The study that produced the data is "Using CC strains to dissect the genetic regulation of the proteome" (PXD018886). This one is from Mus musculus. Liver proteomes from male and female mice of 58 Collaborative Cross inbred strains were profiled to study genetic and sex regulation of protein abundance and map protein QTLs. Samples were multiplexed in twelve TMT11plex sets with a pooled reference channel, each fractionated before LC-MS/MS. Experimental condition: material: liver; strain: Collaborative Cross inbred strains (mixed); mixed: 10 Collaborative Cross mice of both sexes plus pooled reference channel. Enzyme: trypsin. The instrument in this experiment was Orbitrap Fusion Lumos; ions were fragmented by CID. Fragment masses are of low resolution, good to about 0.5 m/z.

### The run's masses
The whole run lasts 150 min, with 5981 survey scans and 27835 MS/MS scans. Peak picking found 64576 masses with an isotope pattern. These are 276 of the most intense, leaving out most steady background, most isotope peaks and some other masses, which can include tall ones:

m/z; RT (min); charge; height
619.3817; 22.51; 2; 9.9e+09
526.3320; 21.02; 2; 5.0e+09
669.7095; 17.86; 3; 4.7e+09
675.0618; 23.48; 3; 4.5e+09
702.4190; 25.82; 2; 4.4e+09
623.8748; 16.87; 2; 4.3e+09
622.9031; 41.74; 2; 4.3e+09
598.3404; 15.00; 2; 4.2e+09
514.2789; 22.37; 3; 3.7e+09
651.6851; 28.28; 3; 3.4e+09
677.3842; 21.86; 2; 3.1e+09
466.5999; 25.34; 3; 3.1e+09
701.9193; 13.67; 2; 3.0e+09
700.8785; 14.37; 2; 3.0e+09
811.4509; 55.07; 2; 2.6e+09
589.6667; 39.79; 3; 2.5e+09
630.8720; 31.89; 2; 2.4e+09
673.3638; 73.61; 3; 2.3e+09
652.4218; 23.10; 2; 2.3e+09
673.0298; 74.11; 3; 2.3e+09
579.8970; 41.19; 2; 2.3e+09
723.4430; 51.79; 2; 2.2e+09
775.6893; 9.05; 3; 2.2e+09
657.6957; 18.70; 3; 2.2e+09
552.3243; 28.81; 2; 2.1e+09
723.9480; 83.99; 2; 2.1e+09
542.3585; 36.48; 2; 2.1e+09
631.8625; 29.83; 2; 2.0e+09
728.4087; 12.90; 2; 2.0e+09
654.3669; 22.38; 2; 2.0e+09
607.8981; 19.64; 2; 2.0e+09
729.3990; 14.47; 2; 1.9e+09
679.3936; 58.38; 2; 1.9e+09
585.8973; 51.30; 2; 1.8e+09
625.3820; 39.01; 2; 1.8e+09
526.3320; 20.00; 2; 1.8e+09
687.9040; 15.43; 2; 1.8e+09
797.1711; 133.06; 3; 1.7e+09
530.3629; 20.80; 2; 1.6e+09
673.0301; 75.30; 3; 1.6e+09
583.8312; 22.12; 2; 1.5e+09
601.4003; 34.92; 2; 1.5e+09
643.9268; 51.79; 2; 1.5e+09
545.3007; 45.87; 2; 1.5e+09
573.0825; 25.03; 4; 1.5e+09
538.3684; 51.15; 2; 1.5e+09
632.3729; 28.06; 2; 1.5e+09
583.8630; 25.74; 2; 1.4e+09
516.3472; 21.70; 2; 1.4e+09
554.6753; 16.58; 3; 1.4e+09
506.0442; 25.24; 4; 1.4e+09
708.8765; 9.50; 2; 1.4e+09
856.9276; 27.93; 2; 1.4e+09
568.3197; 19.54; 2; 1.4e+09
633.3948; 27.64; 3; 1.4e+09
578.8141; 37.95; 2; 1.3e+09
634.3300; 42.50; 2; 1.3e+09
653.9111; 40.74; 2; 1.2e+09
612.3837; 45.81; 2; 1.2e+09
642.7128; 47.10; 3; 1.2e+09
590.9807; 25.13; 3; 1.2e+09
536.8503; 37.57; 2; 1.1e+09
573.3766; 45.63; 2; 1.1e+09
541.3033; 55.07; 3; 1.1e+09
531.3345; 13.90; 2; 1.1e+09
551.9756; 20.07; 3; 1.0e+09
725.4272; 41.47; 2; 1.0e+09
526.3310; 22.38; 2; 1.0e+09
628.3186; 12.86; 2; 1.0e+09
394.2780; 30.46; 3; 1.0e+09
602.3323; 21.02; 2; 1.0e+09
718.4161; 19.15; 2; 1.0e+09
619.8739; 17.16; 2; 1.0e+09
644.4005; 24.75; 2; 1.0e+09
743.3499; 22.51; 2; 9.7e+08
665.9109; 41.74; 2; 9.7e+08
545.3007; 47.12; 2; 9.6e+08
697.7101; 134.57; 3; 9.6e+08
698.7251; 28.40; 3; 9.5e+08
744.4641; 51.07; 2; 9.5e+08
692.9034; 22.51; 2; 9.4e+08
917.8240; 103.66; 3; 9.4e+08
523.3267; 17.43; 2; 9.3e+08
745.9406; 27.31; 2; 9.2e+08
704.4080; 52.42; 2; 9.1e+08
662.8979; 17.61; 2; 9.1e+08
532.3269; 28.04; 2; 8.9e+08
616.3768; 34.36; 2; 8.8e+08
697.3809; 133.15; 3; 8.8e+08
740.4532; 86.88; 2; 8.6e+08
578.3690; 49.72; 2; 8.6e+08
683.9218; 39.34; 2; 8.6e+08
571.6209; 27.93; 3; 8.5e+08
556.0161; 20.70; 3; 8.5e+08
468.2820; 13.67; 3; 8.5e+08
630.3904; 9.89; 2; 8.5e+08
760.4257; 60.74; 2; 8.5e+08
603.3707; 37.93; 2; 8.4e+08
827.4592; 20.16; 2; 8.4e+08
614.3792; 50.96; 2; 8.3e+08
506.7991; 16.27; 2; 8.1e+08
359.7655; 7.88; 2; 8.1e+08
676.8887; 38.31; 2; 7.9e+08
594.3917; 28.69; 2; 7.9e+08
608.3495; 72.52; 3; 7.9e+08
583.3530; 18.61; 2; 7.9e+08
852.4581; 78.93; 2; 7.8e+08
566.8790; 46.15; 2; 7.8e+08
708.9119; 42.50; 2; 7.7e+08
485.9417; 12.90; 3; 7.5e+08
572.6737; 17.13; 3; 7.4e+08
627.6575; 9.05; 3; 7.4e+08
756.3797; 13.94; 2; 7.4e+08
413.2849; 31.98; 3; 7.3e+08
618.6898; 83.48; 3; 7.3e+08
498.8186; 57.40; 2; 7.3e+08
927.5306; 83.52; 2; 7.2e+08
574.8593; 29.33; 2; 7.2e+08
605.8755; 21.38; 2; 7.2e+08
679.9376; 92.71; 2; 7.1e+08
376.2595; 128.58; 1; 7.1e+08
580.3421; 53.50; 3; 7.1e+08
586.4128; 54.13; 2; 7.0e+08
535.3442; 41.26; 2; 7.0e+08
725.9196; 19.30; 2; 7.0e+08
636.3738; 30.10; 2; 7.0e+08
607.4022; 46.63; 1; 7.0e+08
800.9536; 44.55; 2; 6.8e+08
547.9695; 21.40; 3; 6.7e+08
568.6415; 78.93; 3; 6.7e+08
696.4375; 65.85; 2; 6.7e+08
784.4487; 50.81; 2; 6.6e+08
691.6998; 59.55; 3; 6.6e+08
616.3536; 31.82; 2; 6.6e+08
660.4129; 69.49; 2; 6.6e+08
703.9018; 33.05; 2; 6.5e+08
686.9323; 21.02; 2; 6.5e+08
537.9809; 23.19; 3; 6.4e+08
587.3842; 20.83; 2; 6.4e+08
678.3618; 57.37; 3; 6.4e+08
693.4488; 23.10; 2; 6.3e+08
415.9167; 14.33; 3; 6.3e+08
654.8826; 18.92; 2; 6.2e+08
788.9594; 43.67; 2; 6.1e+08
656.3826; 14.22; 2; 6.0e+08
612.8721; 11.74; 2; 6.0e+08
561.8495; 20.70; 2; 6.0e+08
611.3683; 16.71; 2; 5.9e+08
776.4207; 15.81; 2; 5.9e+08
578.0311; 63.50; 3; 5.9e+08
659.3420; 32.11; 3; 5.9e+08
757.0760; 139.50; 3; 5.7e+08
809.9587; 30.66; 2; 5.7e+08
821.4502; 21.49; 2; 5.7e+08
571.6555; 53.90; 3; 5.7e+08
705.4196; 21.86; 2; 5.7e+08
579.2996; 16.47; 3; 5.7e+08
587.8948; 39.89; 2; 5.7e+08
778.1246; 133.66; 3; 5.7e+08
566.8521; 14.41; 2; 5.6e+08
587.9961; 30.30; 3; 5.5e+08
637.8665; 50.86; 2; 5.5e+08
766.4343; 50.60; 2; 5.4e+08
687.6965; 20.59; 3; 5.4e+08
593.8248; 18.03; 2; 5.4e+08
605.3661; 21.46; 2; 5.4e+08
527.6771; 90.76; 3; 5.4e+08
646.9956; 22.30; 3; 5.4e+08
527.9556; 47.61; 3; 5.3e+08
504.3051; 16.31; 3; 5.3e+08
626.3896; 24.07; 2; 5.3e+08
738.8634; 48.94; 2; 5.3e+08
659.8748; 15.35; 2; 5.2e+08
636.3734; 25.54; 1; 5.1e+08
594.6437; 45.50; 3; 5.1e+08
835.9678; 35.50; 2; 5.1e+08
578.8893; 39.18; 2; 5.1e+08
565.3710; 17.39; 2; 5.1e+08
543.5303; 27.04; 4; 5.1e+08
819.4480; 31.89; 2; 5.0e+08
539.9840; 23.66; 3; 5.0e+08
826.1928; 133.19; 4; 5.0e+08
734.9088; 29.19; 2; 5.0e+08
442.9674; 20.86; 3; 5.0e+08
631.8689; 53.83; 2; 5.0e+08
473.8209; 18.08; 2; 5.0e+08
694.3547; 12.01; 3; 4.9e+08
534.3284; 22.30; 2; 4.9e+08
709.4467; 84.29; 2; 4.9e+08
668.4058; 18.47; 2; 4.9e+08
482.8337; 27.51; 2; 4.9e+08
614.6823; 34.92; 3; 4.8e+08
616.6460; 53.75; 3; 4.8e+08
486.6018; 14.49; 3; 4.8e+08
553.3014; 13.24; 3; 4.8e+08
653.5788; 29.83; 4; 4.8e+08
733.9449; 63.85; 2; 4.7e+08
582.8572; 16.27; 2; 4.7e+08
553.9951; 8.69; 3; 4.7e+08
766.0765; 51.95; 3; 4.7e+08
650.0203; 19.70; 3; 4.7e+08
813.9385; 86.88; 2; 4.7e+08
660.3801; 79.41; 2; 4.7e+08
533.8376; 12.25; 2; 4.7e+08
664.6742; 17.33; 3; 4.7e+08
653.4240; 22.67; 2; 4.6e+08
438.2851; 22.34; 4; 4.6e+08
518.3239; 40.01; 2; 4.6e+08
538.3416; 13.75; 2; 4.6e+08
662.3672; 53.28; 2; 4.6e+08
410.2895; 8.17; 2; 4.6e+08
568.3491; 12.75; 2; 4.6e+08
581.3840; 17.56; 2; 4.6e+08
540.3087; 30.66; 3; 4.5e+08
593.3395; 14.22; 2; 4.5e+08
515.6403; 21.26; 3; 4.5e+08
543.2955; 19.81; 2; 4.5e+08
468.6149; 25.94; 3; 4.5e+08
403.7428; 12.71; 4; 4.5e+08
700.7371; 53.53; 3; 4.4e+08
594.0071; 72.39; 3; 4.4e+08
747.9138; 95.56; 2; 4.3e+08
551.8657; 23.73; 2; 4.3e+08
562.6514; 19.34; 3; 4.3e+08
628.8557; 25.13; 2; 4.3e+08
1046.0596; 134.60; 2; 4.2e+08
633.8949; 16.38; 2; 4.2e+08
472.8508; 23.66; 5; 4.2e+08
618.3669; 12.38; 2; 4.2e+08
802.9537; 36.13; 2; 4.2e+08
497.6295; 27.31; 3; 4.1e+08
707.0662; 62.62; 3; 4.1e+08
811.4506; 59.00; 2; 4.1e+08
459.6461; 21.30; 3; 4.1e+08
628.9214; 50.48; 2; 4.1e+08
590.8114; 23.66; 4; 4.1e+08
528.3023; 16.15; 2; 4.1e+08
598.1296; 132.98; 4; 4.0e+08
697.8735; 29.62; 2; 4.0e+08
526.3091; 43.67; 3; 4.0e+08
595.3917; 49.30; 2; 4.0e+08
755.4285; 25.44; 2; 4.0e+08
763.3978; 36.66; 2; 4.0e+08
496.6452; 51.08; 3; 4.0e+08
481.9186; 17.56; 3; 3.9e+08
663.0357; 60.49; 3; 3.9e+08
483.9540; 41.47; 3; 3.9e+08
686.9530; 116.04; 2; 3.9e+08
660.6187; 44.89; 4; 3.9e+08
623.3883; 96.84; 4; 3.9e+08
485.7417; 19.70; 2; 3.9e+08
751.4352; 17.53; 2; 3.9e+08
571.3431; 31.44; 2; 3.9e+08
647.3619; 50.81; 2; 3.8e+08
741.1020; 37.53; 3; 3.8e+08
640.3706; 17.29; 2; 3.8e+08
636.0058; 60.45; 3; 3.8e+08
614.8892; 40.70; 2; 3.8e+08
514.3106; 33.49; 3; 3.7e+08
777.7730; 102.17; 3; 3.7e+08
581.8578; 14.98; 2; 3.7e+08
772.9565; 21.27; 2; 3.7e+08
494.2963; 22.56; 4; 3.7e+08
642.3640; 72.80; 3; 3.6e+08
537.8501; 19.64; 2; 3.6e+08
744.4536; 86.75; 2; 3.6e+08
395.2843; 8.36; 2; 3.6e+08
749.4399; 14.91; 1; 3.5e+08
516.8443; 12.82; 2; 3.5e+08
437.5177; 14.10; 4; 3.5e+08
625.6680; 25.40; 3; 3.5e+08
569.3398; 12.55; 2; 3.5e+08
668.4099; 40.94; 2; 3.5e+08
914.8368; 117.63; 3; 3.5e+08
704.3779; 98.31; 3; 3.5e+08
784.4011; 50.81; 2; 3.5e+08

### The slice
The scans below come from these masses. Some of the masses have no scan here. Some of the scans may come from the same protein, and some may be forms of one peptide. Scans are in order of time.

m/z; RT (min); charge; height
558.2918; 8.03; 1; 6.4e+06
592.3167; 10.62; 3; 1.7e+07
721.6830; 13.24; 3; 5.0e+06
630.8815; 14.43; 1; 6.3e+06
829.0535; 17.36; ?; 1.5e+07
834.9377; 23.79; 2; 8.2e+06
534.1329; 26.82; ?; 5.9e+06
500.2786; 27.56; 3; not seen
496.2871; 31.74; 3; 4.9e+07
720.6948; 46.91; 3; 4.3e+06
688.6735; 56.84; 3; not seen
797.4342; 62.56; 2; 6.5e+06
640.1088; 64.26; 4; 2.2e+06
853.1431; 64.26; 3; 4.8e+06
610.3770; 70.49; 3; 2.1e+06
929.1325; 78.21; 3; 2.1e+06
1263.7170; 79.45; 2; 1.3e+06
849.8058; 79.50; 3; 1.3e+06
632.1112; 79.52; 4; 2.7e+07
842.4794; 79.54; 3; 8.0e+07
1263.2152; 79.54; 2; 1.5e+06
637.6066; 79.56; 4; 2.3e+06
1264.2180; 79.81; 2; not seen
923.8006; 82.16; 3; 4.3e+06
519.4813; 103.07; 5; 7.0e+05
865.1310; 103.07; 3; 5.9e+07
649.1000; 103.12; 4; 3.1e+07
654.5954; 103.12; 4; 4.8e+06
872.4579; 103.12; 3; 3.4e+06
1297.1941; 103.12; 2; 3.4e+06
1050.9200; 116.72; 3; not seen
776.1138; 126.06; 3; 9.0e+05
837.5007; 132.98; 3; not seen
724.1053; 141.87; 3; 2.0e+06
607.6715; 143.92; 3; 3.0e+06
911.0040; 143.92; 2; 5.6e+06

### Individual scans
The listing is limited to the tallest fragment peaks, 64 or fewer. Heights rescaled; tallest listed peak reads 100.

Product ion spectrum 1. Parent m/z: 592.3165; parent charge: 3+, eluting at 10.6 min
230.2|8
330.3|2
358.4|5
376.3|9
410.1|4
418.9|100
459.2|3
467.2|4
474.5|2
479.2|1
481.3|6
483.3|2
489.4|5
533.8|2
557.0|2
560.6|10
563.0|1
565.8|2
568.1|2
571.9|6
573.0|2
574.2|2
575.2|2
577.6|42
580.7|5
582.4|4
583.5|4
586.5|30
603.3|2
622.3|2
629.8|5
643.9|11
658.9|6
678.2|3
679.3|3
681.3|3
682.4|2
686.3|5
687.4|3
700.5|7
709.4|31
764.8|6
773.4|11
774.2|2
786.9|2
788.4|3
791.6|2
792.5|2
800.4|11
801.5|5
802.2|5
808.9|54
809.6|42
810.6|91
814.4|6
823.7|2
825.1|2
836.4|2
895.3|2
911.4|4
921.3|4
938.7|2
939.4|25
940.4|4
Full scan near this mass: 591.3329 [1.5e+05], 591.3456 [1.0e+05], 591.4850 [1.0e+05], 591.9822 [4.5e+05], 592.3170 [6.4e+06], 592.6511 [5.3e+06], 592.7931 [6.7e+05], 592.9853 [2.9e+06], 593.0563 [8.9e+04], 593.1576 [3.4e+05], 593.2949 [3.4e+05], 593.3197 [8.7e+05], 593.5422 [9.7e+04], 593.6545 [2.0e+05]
ID: none found

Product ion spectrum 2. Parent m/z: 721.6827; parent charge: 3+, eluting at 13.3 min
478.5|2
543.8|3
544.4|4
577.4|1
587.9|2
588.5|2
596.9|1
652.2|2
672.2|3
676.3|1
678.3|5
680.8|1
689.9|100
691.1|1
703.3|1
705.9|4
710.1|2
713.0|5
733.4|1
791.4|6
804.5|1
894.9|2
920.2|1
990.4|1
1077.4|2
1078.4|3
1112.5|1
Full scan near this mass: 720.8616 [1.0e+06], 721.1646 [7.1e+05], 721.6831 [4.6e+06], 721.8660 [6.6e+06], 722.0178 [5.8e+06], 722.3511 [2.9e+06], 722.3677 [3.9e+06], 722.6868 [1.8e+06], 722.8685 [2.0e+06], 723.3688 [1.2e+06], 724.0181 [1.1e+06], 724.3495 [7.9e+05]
ID: (+229.16)-EEDEEESPGQAK(+229.16)DEL
Assignment confidence: high
Source protein: Calreticulin (Calr, P14211)
Interpreted peaks:
ion	m/z
y8^2	543.8
y10^2	652.2
b7	1077.4

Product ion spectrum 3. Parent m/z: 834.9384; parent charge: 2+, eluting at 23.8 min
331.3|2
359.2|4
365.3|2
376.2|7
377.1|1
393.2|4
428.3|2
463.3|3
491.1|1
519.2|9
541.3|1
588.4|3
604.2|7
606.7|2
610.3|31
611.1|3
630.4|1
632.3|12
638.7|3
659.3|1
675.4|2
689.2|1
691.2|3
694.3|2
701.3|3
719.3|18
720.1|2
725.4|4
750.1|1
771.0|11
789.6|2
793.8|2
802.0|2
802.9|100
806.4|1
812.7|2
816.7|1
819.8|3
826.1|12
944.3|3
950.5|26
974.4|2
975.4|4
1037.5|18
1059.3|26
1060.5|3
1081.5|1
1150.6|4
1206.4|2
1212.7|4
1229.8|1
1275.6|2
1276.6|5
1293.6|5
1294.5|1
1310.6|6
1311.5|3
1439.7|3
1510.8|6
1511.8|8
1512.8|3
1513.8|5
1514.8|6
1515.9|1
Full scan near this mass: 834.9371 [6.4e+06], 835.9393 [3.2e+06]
ID: (+229.16)-EC(+57.02)ISPQDFSK(+229.16)
Assignment confidence: very high
Source protein: Alcohol dehydrogenase class-3 (Adh5, P28474)
Interpreted peaks:
ion	m/z
y1	376.2
y1 13C	377.1
y2	463.3
b2	519.2
a3	604.2
y3	610.3
y3 13C	611.1
b3	632.3
b4-18	701.3
b4	719.3
b4 13C	720.1
y4	725.4
precursor-18^2	826.1
b6	944.3
y6	950.5
y7	1037.5
b7	1059.3
b7 13C	1060.5
y8	1150.6
b8	1206.4
b9-18	1275.6
b9-17	1276.6
y9	1310.6
y9 13C	1311.5

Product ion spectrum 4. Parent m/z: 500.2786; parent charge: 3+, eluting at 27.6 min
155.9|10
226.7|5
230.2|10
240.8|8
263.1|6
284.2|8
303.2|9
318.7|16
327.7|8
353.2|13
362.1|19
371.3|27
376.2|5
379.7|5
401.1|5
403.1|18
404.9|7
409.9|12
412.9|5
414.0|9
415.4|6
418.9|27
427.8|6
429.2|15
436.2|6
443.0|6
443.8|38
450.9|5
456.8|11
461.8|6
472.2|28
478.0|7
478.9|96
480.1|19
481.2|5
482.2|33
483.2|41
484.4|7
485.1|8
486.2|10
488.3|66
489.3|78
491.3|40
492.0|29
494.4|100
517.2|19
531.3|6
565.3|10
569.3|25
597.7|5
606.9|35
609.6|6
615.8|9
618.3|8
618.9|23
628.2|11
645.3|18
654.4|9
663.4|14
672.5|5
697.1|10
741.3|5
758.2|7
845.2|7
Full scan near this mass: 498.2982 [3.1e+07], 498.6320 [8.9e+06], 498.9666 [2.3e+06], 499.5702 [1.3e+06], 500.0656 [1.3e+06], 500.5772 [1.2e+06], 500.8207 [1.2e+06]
ID: (+229.16)-LHSSSLQFTLH
Assignment confidence: very high
Source protein: Leucine-rich PPR motif-containing protein, mitochondrial (Lrpprc, Q6PB66)
Interpreted peaks:
ion	m/z
y1	155.9
b2^2	240.8
b3^2	284.2
b4^2	327.7
b5-18^2	362.1
b5^2	371.3
y6^2	379.7
b6-18^2	418.9
b6^2	427.8
b7^2	492.0
precursor-18^3	494.4
y4	517.2
b8^2	565.3
b9-18^2	606.9
b9^2	615.8
y5	645.3
b4	654.4
b10-18^2	663.4
b10^2	672.5
b5	741.3
y6	758.2

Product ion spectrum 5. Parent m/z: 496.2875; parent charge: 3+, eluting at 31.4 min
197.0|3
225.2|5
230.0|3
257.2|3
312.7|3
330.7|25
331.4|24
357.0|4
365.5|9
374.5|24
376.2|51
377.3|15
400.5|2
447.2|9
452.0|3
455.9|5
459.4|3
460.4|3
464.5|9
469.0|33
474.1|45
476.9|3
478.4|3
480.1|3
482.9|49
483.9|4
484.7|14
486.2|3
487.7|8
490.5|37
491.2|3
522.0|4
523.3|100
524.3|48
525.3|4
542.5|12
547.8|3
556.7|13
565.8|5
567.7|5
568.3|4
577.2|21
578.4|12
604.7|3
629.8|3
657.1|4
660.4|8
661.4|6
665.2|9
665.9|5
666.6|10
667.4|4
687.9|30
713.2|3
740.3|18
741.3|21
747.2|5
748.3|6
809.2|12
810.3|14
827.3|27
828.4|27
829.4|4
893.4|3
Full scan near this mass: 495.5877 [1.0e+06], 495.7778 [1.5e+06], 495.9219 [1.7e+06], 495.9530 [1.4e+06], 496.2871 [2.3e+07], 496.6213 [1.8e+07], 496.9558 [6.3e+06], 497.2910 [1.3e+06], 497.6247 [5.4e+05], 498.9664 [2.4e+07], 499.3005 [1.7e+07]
ID: (+229.16)-SFLYSHFK(+229.16)
Assignment confidence: very high
Source protein: Leukotriene A-4 hydrolase (Lta4h, P24527)
Interpreted peaks:
ion	m/z
y3^2	330.7
y4^2	374.5
y1	376.2
y1 13C	377.3
y5^2	455.9
b6^2	482.9
precursor-18^3	490.5
y2	523.3
b7^2	556.7
b3	577.2
y3	660.4
b4	740.3
b5	827.3

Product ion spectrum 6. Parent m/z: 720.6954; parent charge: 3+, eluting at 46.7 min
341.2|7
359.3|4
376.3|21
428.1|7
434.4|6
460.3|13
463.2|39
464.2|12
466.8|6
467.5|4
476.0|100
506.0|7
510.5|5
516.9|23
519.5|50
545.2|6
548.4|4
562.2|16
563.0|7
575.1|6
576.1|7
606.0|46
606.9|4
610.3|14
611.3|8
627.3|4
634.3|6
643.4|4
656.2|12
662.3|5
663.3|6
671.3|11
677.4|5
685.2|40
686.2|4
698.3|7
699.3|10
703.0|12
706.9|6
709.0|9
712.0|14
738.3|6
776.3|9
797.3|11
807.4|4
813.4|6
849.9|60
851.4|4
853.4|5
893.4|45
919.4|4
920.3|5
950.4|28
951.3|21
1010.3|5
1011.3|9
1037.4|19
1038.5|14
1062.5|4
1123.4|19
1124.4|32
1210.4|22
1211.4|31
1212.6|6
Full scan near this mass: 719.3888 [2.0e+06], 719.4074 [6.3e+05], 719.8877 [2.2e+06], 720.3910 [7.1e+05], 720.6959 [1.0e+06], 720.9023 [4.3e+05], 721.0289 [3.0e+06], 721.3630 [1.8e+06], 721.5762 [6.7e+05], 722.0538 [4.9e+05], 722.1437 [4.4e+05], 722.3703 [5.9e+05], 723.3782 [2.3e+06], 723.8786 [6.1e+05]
Against scan 3, the neutral mass is about 491.20 Da heavier. Shared peaks include that scan's y1, y2, y3, y6 and y7. Moved by the same mass: that scan's b2 to 1010.3 (b7 here), b3 to 1123.4 (b8 here), b4 to 1210.4 (b9 here).
ID: (+229.16)-EFGASEC(+57.02)ISPQDFSK(+229.16)
Assignment confidence: very high
Source protein: Alcohol dehydrogenase class-3 (Adh5, P28474)
Interpreted peaks:
ion	m/z
y1	376.3
y2	463.2
y2 13C	464.2
y6^2	476.0
y7^2	519.5
b3-18	545.2
b8^2	562.2
b9^2	606.0
y3	610.3
b4	634.3
y9^2	656.2
b12^2	776.3
y5	853.4
b14^2	893.4
y6	950.4
y6 13C	951.3
b7	1010.3
y7	1037.4
y7 13C	1038.5
b8	1123.4
b9	1210.4

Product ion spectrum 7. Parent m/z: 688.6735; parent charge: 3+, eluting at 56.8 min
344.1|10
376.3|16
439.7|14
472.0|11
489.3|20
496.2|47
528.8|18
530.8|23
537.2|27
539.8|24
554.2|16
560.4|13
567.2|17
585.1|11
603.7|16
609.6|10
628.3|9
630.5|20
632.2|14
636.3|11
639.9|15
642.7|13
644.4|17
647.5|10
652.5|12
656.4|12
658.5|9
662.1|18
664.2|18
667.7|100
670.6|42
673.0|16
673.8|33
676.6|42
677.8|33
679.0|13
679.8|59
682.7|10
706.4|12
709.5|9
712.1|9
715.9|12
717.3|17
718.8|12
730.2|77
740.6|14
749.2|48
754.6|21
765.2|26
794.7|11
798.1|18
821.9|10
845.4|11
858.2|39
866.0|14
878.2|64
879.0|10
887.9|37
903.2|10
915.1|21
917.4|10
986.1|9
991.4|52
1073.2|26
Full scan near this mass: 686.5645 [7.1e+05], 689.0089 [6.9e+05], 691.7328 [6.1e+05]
ID: (+229.16)-YWGEIISQQYNYDR
Assignment confidence: very high
Source protein: Insulin-degrading enzyme (Ide, Q9JHR7)
Interpreted peaks:
ion	m/z
b6^2	496.2
b7-18^2	530.8
y8^2	537.2
b7^2	539.8
y4	567.2
b8^2	603.7
b9^2	667.7
precursor-18^3	682.7
y5	730.2
b10^2	749.2
b4	765.2
y6	858.2
b5	878.2
b12-18^2	879.0
b12^2	887.9
b6	991.4
y8	1073.2

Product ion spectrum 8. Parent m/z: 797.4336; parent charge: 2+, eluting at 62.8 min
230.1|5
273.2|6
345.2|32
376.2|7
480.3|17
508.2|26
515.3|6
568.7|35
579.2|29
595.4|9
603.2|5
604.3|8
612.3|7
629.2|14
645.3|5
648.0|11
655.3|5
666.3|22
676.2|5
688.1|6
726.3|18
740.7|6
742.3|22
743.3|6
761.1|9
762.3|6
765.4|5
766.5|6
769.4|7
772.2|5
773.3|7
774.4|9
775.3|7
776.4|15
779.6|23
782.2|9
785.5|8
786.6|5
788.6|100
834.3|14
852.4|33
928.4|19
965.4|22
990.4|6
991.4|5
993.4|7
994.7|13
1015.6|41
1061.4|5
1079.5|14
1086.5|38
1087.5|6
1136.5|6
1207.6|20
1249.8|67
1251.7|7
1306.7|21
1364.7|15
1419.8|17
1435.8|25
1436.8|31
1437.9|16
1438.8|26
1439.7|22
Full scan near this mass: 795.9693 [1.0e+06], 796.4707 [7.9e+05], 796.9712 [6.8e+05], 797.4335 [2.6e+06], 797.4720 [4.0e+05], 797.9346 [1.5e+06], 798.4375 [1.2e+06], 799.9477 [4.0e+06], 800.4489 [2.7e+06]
ID: (+229.16)-DYASWINGAVIR
Assignment confidence: very high
Source protein: 2,4-dienoyl-CoA reductase [(3E)-enoyl-CoA-producing], mitochondrial (Decr1, Q9CQ62)
Interpreted peaks:
ion	m/z
b1	345.2
a2	480.3
b2	508.2
y5	515.3
b3	579.2
y6-17	612.3
y6	629.2
b4	666.3
y7	742.3
y7 13C	743.3
precursor-18^2	788.6
b5-18	834.3
b5	852.4
y8	928.4
b6	965.4
y9	1015.6
b7-18	1061.4
b7	1079.5
y10	1086.5
y10 13C	1087.5
b8	1136.5
b9	1207.6
y11	1249.8
b10	1306.7
b11	1419.8

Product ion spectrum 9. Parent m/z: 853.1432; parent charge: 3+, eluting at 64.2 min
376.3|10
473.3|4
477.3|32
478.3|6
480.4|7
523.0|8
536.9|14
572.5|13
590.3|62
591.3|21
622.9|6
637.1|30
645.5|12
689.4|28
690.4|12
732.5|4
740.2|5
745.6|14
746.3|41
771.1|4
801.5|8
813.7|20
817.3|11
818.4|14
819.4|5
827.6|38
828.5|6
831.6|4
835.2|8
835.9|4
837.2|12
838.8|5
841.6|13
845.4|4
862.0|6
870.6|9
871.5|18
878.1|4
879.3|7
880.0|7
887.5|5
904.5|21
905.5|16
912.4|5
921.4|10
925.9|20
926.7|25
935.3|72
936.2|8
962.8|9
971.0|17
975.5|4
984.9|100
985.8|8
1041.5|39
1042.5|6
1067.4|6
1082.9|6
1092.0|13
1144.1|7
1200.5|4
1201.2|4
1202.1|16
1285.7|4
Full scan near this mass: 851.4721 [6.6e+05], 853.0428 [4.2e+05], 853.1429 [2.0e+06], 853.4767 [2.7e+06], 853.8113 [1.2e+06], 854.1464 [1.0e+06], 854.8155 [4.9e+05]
ID: (+229.16)-K(+229.16)EENLAEW(+31.99)YSQVITK(+229.16)
Assignment confidence: high
Source protein: Bifunctional glutamate/proline--tRNA ligase (Eprs1, Q8CGC7)
Interpreted peaks:
ion	m/z
y1	376.3
y2	477.3
y2 13C	478.3
b4^2	480.4
b5^2	536.9
b6^2	572.5
y3	590.3
y3 13C	591.3
b7^2	637.1
y4	689.4
y4 13C	690.4
b8^2	746.3
y5 or a3	817.3
b9-18^2	818.4
b9^2	827.6
b3	845.4
b10-18^2	862.0
y6-17	887.5
y6	904.5
y13^2	921.4
b11-18^2	925.9
b11^2	935.3
b12-18^2	975.5
b12^2	984.9
b13^2	1041.5
y7	1067.4
b14^2	1092.0
y8	1285.7

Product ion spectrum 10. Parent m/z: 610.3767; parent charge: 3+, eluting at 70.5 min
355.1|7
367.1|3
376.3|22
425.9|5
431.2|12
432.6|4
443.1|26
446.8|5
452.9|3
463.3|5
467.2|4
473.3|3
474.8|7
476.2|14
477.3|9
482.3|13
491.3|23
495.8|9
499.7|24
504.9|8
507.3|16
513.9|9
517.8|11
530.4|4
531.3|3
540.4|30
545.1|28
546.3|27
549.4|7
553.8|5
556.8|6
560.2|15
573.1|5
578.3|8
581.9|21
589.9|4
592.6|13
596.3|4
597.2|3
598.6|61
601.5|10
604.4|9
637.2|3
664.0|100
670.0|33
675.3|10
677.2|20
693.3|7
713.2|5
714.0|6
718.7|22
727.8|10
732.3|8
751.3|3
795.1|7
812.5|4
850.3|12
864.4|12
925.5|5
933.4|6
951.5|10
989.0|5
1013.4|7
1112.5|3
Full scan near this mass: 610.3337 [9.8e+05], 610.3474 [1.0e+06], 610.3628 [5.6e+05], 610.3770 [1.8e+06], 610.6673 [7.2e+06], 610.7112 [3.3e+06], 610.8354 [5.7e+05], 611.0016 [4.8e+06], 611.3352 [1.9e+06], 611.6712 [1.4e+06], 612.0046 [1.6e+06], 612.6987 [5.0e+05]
ID: (+229.16)-AISTPIITAQLDK(+229.16)
Assignment confidence: high
Source protein: DNA-directed RNA polymerase subunit (Polr3a, B2RXC6)
Interpreted peaks:
ion	m/z
y1	376.3
y6^2	452.9
b7^2	463.3
y2	491.3
b8-18^2	504.9
b8^2	513.9
b9-18^2	540.4
b9^2	549.4
y3	604.4
b11^2	670.0
b12-18^2	718.7
b12^2	727.8
y4	732.3
b6	812.5
b7	925.5

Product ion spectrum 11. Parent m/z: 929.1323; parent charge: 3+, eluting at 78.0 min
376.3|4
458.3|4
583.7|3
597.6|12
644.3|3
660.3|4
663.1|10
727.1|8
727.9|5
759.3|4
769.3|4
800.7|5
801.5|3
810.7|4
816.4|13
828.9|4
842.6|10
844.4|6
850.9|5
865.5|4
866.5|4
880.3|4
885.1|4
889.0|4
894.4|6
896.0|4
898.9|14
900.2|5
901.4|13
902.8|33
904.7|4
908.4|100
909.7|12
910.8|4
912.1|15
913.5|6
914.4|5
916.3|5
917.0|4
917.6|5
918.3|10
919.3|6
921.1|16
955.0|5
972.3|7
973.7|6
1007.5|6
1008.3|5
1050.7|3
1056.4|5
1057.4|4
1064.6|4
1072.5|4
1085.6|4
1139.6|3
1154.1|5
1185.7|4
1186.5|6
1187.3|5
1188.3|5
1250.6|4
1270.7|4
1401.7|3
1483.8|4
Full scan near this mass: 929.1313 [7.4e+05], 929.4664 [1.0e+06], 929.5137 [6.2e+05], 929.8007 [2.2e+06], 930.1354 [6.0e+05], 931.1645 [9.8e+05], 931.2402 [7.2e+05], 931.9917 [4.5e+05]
ID: (+229.16)-VVQEENQHMQM(+15.99)TIQALQDELR
Assignment confidence: high
Next best: (+229.16)-VVQEENQHM(+15.99)QMTIQALQDELR, very low
Source protein: ELKS/Rab6-interacting/CAST family member 1 (Erc1, Q99MI1)
Interpreted peaks for the leading candidate:
ion	m/z
b8^2	597.6
y5	660.3
b9^2	663.1
b10^2	727.1
y7	844.4
b12^2	850.9
y14^2	865.5
b13-17^2 or b13-18^2	898.9
y8	972.3
b7	1056.4
y9	1085.6
y10	1186.5

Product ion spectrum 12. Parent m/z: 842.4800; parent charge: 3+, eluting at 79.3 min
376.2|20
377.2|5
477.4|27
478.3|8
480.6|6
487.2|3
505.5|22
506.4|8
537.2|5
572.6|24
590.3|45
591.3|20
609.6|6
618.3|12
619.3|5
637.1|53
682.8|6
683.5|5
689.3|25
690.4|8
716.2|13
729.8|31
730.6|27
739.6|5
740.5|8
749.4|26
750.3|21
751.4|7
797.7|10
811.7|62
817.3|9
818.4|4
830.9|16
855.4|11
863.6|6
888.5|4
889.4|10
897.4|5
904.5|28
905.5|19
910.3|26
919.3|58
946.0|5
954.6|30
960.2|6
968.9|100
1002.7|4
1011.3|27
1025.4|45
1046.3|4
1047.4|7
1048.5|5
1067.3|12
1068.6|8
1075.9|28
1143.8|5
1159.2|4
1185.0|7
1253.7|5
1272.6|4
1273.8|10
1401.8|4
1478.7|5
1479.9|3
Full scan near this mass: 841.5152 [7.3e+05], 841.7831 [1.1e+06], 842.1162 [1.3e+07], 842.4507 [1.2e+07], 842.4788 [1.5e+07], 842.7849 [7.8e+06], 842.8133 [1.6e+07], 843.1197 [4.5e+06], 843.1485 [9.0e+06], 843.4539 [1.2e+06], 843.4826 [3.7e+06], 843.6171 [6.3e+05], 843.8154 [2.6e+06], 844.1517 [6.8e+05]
Relative to scan 9, the neutral mass is about 31.99 Da lighter. Shared peaks include scan 9's b6^2, b7^2, y1, y2, y3, y4 and y6. Moved by the same mass, divided by the ion's charge: scan 9's b9^2 to 811.7, b11^2 to 919.3, b12^2 to 968.9, b13^2 to 1025.4, b14^2 to 1075.9.
ID: (+229.16)-K(+229.16)EENLAEWYSQVITK(+229.16)
Assignment confidence: very high
Source protein: Bifunctional glutamate/proline--tRNA ligase (Eprs1, Q8CGC7)
Interpreted peaks:
ion	m/z
y1	376.2
y1 13C	377.2
y2	477.4
y2 13C	478.3
b6^2	572.6
y3	590.3
y3 13C	591.3
y8-18^2	618.3
b7^2	637.1
y9-18^2	682.8
y4	689.3
y4 13C	690.4
b2	716.2
b8^2	729.8
b9^2	811.7
y5	817.3
y5 13C	818.4
b10^2	855.4
y6	904.5
b11-18^2 or b11-17^2	910.3
b11^2	919.3
b12^2	968.9
b13^2	1025.4
y7 or b14-17^2	1067.3
b14^2	1075.9
b6	1143.8
y8	1253.7
b7	1272.6

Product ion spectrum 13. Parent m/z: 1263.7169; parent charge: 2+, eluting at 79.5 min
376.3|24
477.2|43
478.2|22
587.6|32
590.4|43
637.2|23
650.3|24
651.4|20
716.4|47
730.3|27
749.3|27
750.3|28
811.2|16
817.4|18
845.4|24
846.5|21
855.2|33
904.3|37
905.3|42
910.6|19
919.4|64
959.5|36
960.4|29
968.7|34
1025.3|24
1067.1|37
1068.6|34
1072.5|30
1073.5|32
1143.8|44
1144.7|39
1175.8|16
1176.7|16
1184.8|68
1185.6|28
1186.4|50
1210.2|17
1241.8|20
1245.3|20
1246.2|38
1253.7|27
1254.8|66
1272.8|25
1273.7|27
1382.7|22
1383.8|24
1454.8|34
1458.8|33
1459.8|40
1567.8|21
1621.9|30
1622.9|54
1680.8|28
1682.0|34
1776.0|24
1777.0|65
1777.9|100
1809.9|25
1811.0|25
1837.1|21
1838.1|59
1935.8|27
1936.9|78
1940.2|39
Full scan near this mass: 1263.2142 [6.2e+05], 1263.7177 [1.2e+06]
ID: (+229.16)-K(+229.16)EENLAEWYSQVITK(+229.16) isolated at M+1
Assignment confidence: moderate
Next best: (+229.16)-K(+229.16)EENLAEWYSQ(+0.98)VITK(+229.16), very low
Source protein: Bifunctional glutamate/proline--tRNA ligase (Eprs1, Q8CGC7)
Interpreted peaks for the leading candidate:
ion	m/z
y1	376.3
y2	477.2
b1	587.6
y3	590.4
b2	716.4
a3 or y5	817.4
b3	845.4
b10^2	855.2
y13^2	905.3
b4	959.5
b12^2	968.7
b5	1072.5
b6	1143.8
b6 13C	1144.7
y8	1253.7
b7	1272.8
y9	1382.7
y9 13C	1383.8
b8	1458.8
b9	1621.9
y12	1680.8
y12 13C	1682.0
y13	1809.9
y13 13C	1811.0

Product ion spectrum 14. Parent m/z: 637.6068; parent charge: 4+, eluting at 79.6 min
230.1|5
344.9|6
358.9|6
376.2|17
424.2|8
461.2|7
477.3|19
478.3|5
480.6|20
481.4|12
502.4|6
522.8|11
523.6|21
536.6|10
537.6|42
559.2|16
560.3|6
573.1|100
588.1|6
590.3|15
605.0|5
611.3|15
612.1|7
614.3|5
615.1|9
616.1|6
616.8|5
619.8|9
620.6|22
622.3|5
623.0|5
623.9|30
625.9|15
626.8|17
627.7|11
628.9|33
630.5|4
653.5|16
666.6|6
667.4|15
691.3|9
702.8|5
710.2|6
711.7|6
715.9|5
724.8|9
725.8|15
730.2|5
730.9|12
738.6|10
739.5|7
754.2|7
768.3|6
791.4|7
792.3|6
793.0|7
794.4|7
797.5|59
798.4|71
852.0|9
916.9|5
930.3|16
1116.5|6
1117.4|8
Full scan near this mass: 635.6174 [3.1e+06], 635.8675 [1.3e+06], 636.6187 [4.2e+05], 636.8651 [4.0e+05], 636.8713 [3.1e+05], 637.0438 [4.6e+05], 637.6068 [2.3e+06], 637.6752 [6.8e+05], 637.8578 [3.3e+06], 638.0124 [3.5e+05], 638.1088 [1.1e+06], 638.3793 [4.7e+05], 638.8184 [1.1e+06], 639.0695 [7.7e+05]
Against scan 12, the neutral mass is about 21.98 Da heavier. Shared peaks include that scan's y1, y2 and y3. Moved by the same mass, divided by the ion's charge: that scan's b11^2 to 930.3.
ID: (+229.16)-K(+229.16)EENLAEWYSQVITK(+229.16) with a sodium ion in place of a proton (+21.982 Da); the site is not settled
Assignment confidence: high
Source protein: Bifunctional glutamate/proline--tRNA ligase (Eprs1, Q8CGC7)
Interpreted peaks:
ion	m/z
b2^2	358.9
y1	376.2
y2	477.3
y2 13C	478.3
b4^2	480.6
y3	590.3
y9^2	702.8
y10^2	738.6
y12^2	852.0
b11^2	930.3

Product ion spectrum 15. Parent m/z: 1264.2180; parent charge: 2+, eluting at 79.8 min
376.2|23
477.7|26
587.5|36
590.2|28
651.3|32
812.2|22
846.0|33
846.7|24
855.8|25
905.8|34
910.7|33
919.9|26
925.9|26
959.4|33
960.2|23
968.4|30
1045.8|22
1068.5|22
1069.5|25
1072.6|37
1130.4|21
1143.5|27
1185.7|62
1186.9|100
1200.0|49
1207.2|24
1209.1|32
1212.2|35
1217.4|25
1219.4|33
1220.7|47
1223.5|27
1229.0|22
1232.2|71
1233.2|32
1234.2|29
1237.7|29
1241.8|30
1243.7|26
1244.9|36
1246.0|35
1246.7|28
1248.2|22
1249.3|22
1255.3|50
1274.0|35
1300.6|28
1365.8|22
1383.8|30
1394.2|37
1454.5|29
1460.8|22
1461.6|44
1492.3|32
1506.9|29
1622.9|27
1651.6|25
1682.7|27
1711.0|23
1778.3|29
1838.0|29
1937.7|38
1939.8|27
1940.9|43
ID: (+229.16)-K(+229.16)EENLAEWYSQ(+0.98)VITK(+229.16) isolated at M+1
Assignment confidence: high
Source protein: Bifunctional glutamate/proline--tRNA ligase (Eprs1, Q8CGC7)
Interpreted peaks:
ion	m/z
y1	376.2
b1	587.5
y6	905.8
b11^2	919.9
b4	959.4
b4 13C	960.2
y7	1068.5
b5	1072.6
b6	1143.5
y8-17	1237.7
y9-18	1365.8
y9	1383.8
b11	1838.0
y14	1939.8

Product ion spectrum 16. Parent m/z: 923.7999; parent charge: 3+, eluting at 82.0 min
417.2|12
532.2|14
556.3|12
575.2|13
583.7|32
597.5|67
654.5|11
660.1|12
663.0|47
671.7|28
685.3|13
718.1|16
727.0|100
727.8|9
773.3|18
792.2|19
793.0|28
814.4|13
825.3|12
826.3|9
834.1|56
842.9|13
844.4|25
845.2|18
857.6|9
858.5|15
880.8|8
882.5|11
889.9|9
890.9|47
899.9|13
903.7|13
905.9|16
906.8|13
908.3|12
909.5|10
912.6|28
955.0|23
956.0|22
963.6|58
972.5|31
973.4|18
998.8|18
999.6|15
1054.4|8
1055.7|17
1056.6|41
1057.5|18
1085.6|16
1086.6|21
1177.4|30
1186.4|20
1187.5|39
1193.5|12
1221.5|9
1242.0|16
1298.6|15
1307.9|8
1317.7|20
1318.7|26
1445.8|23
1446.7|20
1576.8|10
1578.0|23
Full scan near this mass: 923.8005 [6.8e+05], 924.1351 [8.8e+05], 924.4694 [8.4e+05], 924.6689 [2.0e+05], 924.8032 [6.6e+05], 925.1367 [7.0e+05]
Relative to scan 11, this peptide measures about 16.00 Da lighter. The peaks in common include scan 11's b7, b8^2, b9^2, b10^2, y5, y7, y8 and y9. Shifted by that mass, divided by the ion's charge: that scan's b12^2 to 842.9, y14^2 to 857.6.
ID: (+229.16)-VVQEENQHMQMTIQALQDELR
Assignment confidence: very high
Source protein: ELKS/Rab6-interacting/CAST family member 1 (Erc1, Q99MI1)
Interpreted peaks:
ion	m/z
y3	417.2
y4	532.2
b3	556.3
b8^2	597.5
y5	660.1
b9^2	663.0
b4	685.3
b10^2	727.0
y6	773.3
b11^2	792.2
b5	814.4
b12-18^2	834.1
b12^2	842.9
y7	844.4
y7 13C	845.2
y14^2	857.6
b13^2	899.9
y15-18^2	912.6
b14^2	963.6
y8	972.5
y8 13C	973.4
b16^2	1055.7
b7	1056.6
b7 13C	1057.5
y9	1085.6
b18^2	1177.4
b8	1193.5
y20^2	1221.5
b19^2	1242.0
b20^2	1298.6
y11	1317.7
y12	1445.8
y12 13C	1446.7
y13	1576.8

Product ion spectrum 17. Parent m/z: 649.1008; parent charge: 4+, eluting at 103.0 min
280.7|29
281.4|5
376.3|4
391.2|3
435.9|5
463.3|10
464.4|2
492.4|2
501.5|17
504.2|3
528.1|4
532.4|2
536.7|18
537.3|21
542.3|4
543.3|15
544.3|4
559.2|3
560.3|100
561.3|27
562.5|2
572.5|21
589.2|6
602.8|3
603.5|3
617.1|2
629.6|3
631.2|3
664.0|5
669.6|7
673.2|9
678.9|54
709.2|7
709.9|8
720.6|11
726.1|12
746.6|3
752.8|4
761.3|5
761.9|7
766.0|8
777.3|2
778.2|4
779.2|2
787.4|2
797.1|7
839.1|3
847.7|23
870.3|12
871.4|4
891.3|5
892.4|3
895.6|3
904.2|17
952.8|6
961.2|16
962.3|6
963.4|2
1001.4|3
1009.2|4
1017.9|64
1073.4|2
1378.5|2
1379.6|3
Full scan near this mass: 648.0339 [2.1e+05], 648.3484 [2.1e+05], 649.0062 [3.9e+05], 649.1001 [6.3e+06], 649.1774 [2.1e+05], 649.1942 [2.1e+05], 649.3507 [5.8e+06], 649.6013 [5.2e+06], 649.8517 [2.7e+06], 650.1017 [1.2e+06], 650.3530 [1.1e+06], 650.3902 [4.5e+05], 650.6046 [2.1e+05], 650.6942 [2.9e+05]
ID: (+229.16)-LTVPDDMAANC(+57.02)IYLNIPSK(+229.16)
Assignment confidence: very high
Source protein: N(G),N(G)-dimethylarginine dimethylaminohydrolase 1 (Ddah1, Q9CWS0)
Interpreted peaks:
ion	m/z
y3^2	280.7
y1	376.3
y2	463.3
y2 13C	464.4
b7^2	501.5
y7^2	532.4
b8^2	536.7
y3-18	542.3
b3	543.3
b3 13C	544.3
y3	560.3
y3 13C	561.3
b9^2	572.5
y4	673.2
b11^2	709.2
y10^2	726.1
y11^2	761.3
b12^2	766.0
y5	787.4
b13^2	847.7
b6	870.3
b6 13C	871.4
b14^2	904.2
b15^2	961.2
b7	1001.4
b16^2	1017.9

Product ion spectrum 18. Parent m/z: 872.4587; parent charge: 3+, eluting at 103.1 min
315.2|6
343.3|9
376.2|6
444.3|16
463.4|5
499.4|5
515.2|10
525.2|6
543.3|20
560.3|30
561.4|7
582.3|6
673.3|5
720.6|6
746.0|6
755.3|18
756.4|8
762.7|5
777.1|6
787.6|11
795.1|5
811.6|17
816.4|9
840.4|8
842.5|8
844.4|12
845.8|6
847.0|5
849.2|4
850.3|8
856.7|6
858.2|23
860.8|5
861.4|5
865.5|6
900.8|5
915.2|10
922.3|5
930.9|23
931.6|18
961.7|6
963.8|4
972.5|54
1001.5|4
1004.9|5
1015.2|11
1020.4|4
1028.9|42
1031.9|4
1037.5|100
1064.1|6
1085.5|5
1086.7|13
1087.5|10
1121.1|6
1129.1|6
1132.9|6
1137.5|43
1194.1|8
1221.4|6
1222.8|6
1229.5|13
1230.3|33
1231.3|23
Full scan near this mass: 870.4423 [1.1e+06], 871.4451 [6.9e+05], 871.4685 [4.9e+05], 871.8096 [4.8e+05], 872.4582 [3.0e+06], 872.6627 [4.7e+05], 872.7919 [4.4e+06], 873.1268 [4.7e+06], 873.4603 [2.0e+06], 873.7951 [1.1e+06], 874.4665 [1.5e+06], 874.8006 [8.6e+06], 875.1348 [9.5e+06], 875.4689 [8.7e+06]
Compared with scan 17, the neutral mass is about 21.98 Da heavier. Shared peaks include that scan's b3, y1, y2, y3, y4 and y5. Moved by the same mass, divided by the ion's charge: scan 17's b12^2 to 777.1, b14^2 to 915.2, b15^2 to 972.5, b16^2 to 1028.9.
ID: (+229.16)-LTVPDDMAANC(+57.02)IYLNIPSK(+229.16) plus a sodium ion in place of a proton (+21.982 Da), site not determined
Assignment confidence: high
Source protein: N(G),N(G)-dimethylarginine dimethylaminohydrolase 1 (Ddah1, Q9CWS0)
Interpreted peaks:
ion	m/z
a1	315.2
b1	343.3
y1	376.2
b2	444.3
y2	463.4
a3	515.2
b3	543.3
y3	560.3
y3 13C	561.4
y4	673.3
b5	755.3
b5 13C	756.4
b12^2	777.1
y5	787.6
b13^2	858.2
b14^2	915.2
y14^2	930.9
b15^2	972.5
b16^2	1028.9
y16^2	1037.5
y17^2	1086.7
y18^2	1137.5

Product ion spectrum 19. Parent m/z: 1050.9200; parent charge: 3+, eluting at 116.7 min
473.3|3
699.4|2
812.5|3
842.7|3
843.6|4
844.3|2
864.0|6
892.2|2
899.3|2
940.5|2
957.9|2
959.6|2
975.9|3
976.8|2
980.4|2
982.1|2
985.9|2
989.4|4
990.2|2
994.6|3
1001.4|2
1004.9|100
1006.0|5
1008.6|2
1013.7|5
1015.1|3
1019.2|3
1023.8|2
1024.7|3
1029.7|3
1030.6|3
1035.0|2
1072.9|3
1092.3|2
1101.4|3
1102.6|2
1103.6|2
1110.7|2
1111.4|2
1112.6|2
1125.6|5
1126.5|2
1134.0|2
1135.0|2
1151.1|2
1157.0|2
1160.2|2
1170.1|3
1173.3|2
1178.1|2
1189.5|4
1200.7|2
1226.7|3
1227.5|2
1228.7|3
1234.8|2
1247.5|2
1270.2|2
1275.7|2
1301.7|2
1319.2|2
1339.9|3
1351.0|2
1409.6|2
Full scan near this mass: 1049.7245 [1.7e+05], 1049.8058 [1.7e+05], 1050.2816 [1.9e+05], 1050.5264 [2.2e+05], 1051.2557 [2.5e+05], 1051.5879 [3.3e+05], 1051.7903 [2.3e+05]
ID: (+229.16)-NLIELSLLPSDTGRPDVFSPAPEPK(+229.16)
Assignment confidence: high
Source protein: Protein RRP5 homolog (Pdcd11, Q6NS46)
Interpreted peaks:
ion	m/z
y2	473.3
b5	812.5
y14^2	864.0
b16^2	975.9
b7-18	994.6
y17-18^2 or y17-17^2	1004.9
y17^2	1013.7
b8	1125.6
y20^2	1170.1
b23^2	1339.9

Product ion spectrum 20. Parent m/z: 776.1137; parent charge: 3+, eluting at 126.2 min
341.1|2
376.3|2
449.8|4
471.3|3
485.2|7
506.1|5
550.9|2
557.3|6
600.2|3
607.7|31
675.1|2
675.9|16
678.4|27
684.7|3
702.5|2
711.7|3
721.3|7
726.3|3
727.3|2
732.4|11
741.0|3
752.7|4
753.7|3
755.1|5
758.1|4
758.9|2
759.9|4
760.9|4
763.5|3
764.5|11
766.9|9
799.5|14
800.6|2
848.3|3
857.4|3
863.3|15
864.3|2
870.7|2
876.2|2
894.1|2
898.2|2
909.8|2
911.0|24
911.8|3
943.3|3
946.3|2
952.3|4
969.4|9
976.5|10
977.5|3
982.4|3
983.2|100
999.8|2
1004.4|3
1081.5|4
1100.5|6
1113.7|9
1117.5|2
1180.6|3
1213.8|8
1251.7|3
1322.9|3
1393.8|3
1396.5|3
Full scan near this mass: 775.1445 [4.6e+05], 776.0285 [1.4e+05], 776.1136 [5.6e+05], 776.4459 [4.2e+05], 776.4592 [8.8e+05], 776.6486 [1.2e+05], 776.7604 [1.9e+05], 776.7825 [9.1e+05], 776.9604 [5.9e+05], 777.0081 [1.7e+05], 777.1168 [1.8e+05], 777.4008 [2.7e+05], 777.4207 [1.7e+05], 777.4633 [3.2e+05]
ID: (+229.16)-VILEDVAMLHIK(+229.16)PDQF
Assignment confidence: very high
Source protein: Bifunctional glutamate/proline--tRNA ligase (Eprs1, Q8CGC7)
Interpreted peaks:
ion	m/z
y4	506.1
b8^2	550.9
b9^2 or b12^3	607.7
b10^2	675.9
b14^3	678.4
b11^2	732.4
y11^2	764.5
b5	799.5
b5 13C	800.6
y5	863.3
y5 13C	864.3
b12^2	911.0
b7	969.4
y6	976.5
y6 13C	977.5
b8	1100.5
y7	1113.7
b9	1213.8

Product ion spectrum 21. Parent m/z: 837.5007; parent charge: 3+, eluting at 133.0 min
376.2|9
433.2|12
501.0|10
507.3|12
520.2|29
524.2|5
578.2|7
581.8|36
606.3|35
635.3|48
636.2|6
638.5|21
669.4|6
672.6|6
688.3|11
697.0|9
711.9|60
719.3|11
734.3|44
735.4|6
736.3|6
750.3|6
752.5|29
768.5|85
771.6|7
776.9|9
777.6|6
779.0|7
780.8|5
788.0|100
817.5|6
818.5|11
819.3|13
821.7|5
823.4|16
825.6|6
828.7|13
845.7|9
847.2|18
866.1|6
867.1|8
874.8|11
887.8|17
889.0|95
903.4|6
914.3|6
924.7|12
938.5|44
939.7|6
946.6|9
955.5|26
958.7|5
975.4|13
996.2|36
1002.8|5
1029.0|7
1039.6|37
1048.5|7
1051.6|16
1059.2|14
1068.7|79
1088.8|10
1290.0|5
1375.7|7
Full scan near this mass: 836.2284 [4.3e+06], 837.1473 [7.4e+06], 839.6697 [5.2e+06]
ID: (+229.16)-YK(+229.16)PVTDLFLQLVDSGK(+229.16)
Assignment confidence: very high
Source protein: Leucine-rich PPR motif-containing protein, mitochondrial (Lrpprc, Q6PB66)
Interpreted peaks:
ion	m/z
y1	376.2
y2	433.2
y3	520.2
b5^2	524.2
b6^2	581.8
y4	635.3
y4 13C	636.2
b7^2	638.5
b8^2	711.9
y5	734.3
y5 13C	735.4
b2	750.3
b9^2	768.5
b10-18^2 or y13-18^2	823.4
b11^2	889.0
b12^2	938.5
y7	975.4
b13^2	996.2
b14^2	1039.6

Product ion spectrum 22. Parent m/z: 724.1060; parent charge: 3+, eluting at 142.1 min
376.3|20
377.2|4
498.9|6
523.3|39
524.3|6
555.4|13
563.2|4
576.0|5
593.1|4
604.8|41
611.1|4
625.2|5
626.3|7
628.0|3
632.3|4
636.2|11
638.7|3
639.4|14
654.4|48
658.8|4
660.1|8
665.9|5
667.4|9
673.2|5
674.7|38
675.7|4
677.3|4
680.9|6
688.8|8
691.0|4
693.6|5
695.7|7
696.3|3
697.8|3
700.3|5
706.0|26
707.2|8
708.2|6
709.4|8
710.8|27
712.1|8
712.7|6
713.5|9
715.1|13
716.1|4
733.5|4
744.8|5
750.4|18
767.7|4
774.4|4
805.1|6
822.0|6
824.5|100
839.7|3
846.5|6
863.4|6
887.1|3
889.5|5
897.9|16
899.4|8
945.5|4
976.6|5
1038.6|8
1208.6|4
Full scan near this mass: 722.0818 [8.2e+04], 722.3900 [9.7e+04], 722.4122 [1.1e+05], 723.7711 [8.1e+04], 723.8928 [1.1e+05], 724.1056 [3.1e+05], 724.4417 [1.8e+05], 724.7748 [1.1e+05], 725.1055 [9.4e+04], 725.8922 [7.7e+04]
ID: (+229.16)-AQENLNPLVVLNLFK(+229.16)
Assignment confidence: very high
Source protein: DNA-directed RNA polymerase subunit (Polr3a, B2RXC6)
Interpreted peaks:
ion	m/z
y1	376.3
y1 13C	377.2
y2	523.3
y2 13C	524.3
b8^2	555.4
b9^2	604.8
y3	636.2
b10^2	654.4
y10^2	693.6
b11^2	710.8
y4	750.4
b13^2	824.5
y5-17	846.5
b14^2	897.9
b6	899.4
b9	1208.6

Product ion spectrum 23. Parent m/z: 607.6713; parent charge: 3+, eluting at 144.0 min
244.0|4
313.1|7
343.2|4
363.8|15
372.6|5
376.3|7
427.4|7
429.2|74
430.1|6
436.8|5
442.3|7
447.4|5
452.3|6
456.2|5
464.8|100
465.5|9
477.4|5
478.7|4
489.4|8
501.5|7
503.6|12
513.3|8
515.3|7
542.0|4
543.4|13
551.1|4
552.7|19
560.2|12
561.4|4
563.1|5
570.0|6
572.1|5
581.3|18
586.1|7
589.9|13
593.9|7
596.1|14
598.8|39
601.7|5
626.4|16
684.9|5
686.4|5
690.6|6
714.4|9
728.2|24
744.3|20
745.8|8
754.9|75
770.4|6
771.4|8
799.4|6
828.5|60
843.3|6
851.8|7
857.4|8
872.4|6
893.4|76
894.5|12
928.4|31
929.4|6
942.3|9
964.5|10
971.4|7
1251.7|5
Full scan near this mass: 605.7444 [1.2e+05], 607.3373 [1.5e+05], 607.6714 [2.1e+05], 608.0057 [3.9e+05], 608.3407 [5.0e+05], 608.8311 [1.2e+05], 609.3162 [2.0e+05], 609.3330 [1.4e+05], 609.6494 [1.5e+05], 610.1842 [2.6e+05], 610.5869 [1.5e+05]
ID: (+229.16)-DLGTQLAPIIQEFF
Assignment confidence: very high
Source protein: 3-hydroxyanthranilate 3,4-dioxygenase (Haao, Q78JT3)
Interpreted peaks:
ion	m/z
y2	313.1
b6^2	429.2
y3	442.3
b7^2	464.8
b8^2	513.3
b3	515.3
b10^2	626.4
b5	744.3
b12^2	754.9
b13^2	828.5
b6	857.4
y7	893.4
y7 13C	894.5
b7	928.4
b7 13C	929.4
y8	964.5
b10	1251.7

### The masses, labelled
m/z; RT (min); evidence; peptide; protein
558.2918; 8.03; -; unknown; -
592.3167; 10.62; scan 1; unknown; -
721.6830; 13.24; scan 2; (+229.16)-EEDEEESPGQAK(+229.16)DEL; Calr
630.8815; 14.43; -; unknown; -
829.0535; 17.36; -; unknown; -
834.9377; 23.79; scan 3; (+229.16)-EC(+57.02)ISPQDFSK(+229.16); Adh5
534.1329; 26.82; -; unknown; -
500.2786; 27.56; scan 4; (+229.16)-LHSSSLQFTLH; Lrpprc
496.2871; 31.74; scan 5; (+229.16)-SFLYSHFK(+229.16); Lta4h
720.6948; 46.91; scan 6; (+229.16)-EFGASEC(+57.02)ISPQDFSK(+229.16); Adh5
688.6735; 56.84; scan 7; (+229.16)-YWGEIISQQYNYDR; Ide
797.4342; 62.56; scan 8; (+229.16)-DYASWINGAVIR; Decr1
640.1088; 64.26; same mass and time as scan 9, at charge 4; (+229.16)-K(+229.16)EENLAEW(+31.99)YSQVITK(+229.16); Eprs1
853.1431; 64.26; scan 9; (+229.16)-K(+229.16)EENLAEW(+31.99)YSQVITK(+229.16); Eprs1
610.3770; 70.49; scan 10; (+229.16)-AISTPIITAQLDK(+229.16); Polr3a
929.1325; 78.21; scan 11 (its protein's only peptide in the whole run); (+229.16)-VVQEENQHMQM(+15.99)TIQALQDELR (site uncertain); Erc1 (rests on one peptide)
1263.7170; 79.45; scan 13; (+229.16)-K(+229.16)EENLAEWYSQVITK(+229.16) isolated at M+1 (uncertain); Eprs1
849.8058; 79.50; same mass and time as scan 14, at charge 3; (+229.16)-K(+229.16)EENLAEWYSQVITK(+229.16) + a sodium ion in place of a proton (+21.982 Da) (site open); Eprs1
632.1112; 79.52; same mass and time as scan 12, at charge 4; (+229.16)-K(+229.16)EENLAEWYSQVITK(+229.16); Eprs1
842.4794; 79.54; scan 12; (+229.16)-K(+229.16)EENLAEWYSQVITK(+229.16); Eprs1
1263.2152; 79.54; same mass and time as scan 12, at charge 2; (+229.16)-K(+229.16)EENLAEWYSQVITK(+229.16); Eprs1
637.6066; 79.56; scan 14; (+229.16)-K(+229.16)EENLAEWYSQVITK(+229.16) + a sodium ion in place of a proton (+21.982 Da) (site open); Eprs1
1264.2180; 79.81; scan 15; (+229.16)-K(+229.16)EENLAEWYSQ(+0.98)VITK(+229.16) isolated at M+1; Eprs1
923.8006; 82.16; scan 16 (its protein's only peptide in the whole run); (+229.16)-VVQEENQHMQMTIQALQDELR; Erc1 (rests on one peptide)
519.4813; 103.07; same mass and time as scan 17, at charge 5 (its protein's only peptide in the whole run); (+229.16)-LTVPDDMAANC(+57.02)IYLNIPSK(+229.16); Ddah1 (rests on one peptide)
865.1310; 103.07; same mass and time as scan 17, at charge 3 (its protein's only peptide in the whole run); (+229.16)-LTVPDDMAANC(+57.02)IYLNIPSK(+229.16); Ddah1 (rests on one peptide)
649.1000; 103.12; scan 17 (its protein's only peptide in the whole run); (+229.16)-LTVPDDMAANC(+57.02)IYLNIPSK(+229.16); Ddah1 (rests on one peptide)
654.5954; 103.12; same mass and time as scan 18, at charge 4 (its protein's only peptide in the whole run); (+229.16)-LTVPDDMAANC(+57.02)IYLNIPSK(+229.16) with a sodium ion in place of a proton (+21.982 Da) (unlocalised); Ddah1 (rests on one peptide)
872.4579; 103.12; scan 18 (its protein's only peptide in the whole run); (+229.16)-LTVPDDMAANC(+57.02)IYLNIPSK(+229.16) with a sodium ion in place of a proton (+21.982 Da); the site is not settled; Ddah1 (rests on one peptide)
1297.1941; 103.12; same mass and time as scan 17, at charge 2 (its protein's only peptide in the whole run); (+229.16)-LTVPDDMAANC(+57.02)IYLNIPSK(+229.16); Ddah1 (rests on one peptide)
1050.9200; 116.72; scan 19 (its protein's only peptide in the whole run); (+229.16)-NLIELSLLPSDTGRPDVFSPAPEPK(+229.16); Pdcd11 (rests on one peptide)
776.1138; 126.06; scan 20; (+229.16)-VILEDVAMLHIK(+229.16)PDQF; Eprs1
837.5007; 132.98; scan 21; (+229.16)-YK(+229.16)PVTDLFLQLVDSGK(+229.16); Lrpprc
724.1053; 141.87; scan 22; (+229.16)-AQENLNPLVVLNLFK(+229.16); Polr3a
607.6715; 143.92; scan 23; (+229.16)-DLGTQLAPIIQEFF; Haao
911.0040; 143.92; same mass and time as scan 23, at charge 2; (+229.16)-DLGTQLAPIIQEFF; Haao

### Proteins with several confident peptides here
- Scans 3 and 6: 2 peptides of Alcohol dehydrogenase class-3 (Adh5, P28474). These scans cover residues 234-248 of its 374 residues.
- Scans 4 and 21: 2 peptides of Leucine-rich PPR motif-containing protein, mitochondrial (Lrpprc, Q6PB66). These scans cover residues 401-411 and 1249-1264 of its 1392 residues.
- Scans 9, 12, 13, 14, 15 and 20: 2 peptides of Bifunctional glutamate/proline--tRNA ligase (Eprs1, Q8CGC7). These scans cover residues 251-266 and 1020-1034 of its 1512 residues.
- Scans 10 and 22: 2 peptides of DNA-directed RNA polymerase subunit (Polr3a, B2RXC6). These scans cover residues 214-228 and 1079-1091 of its 1390 residues.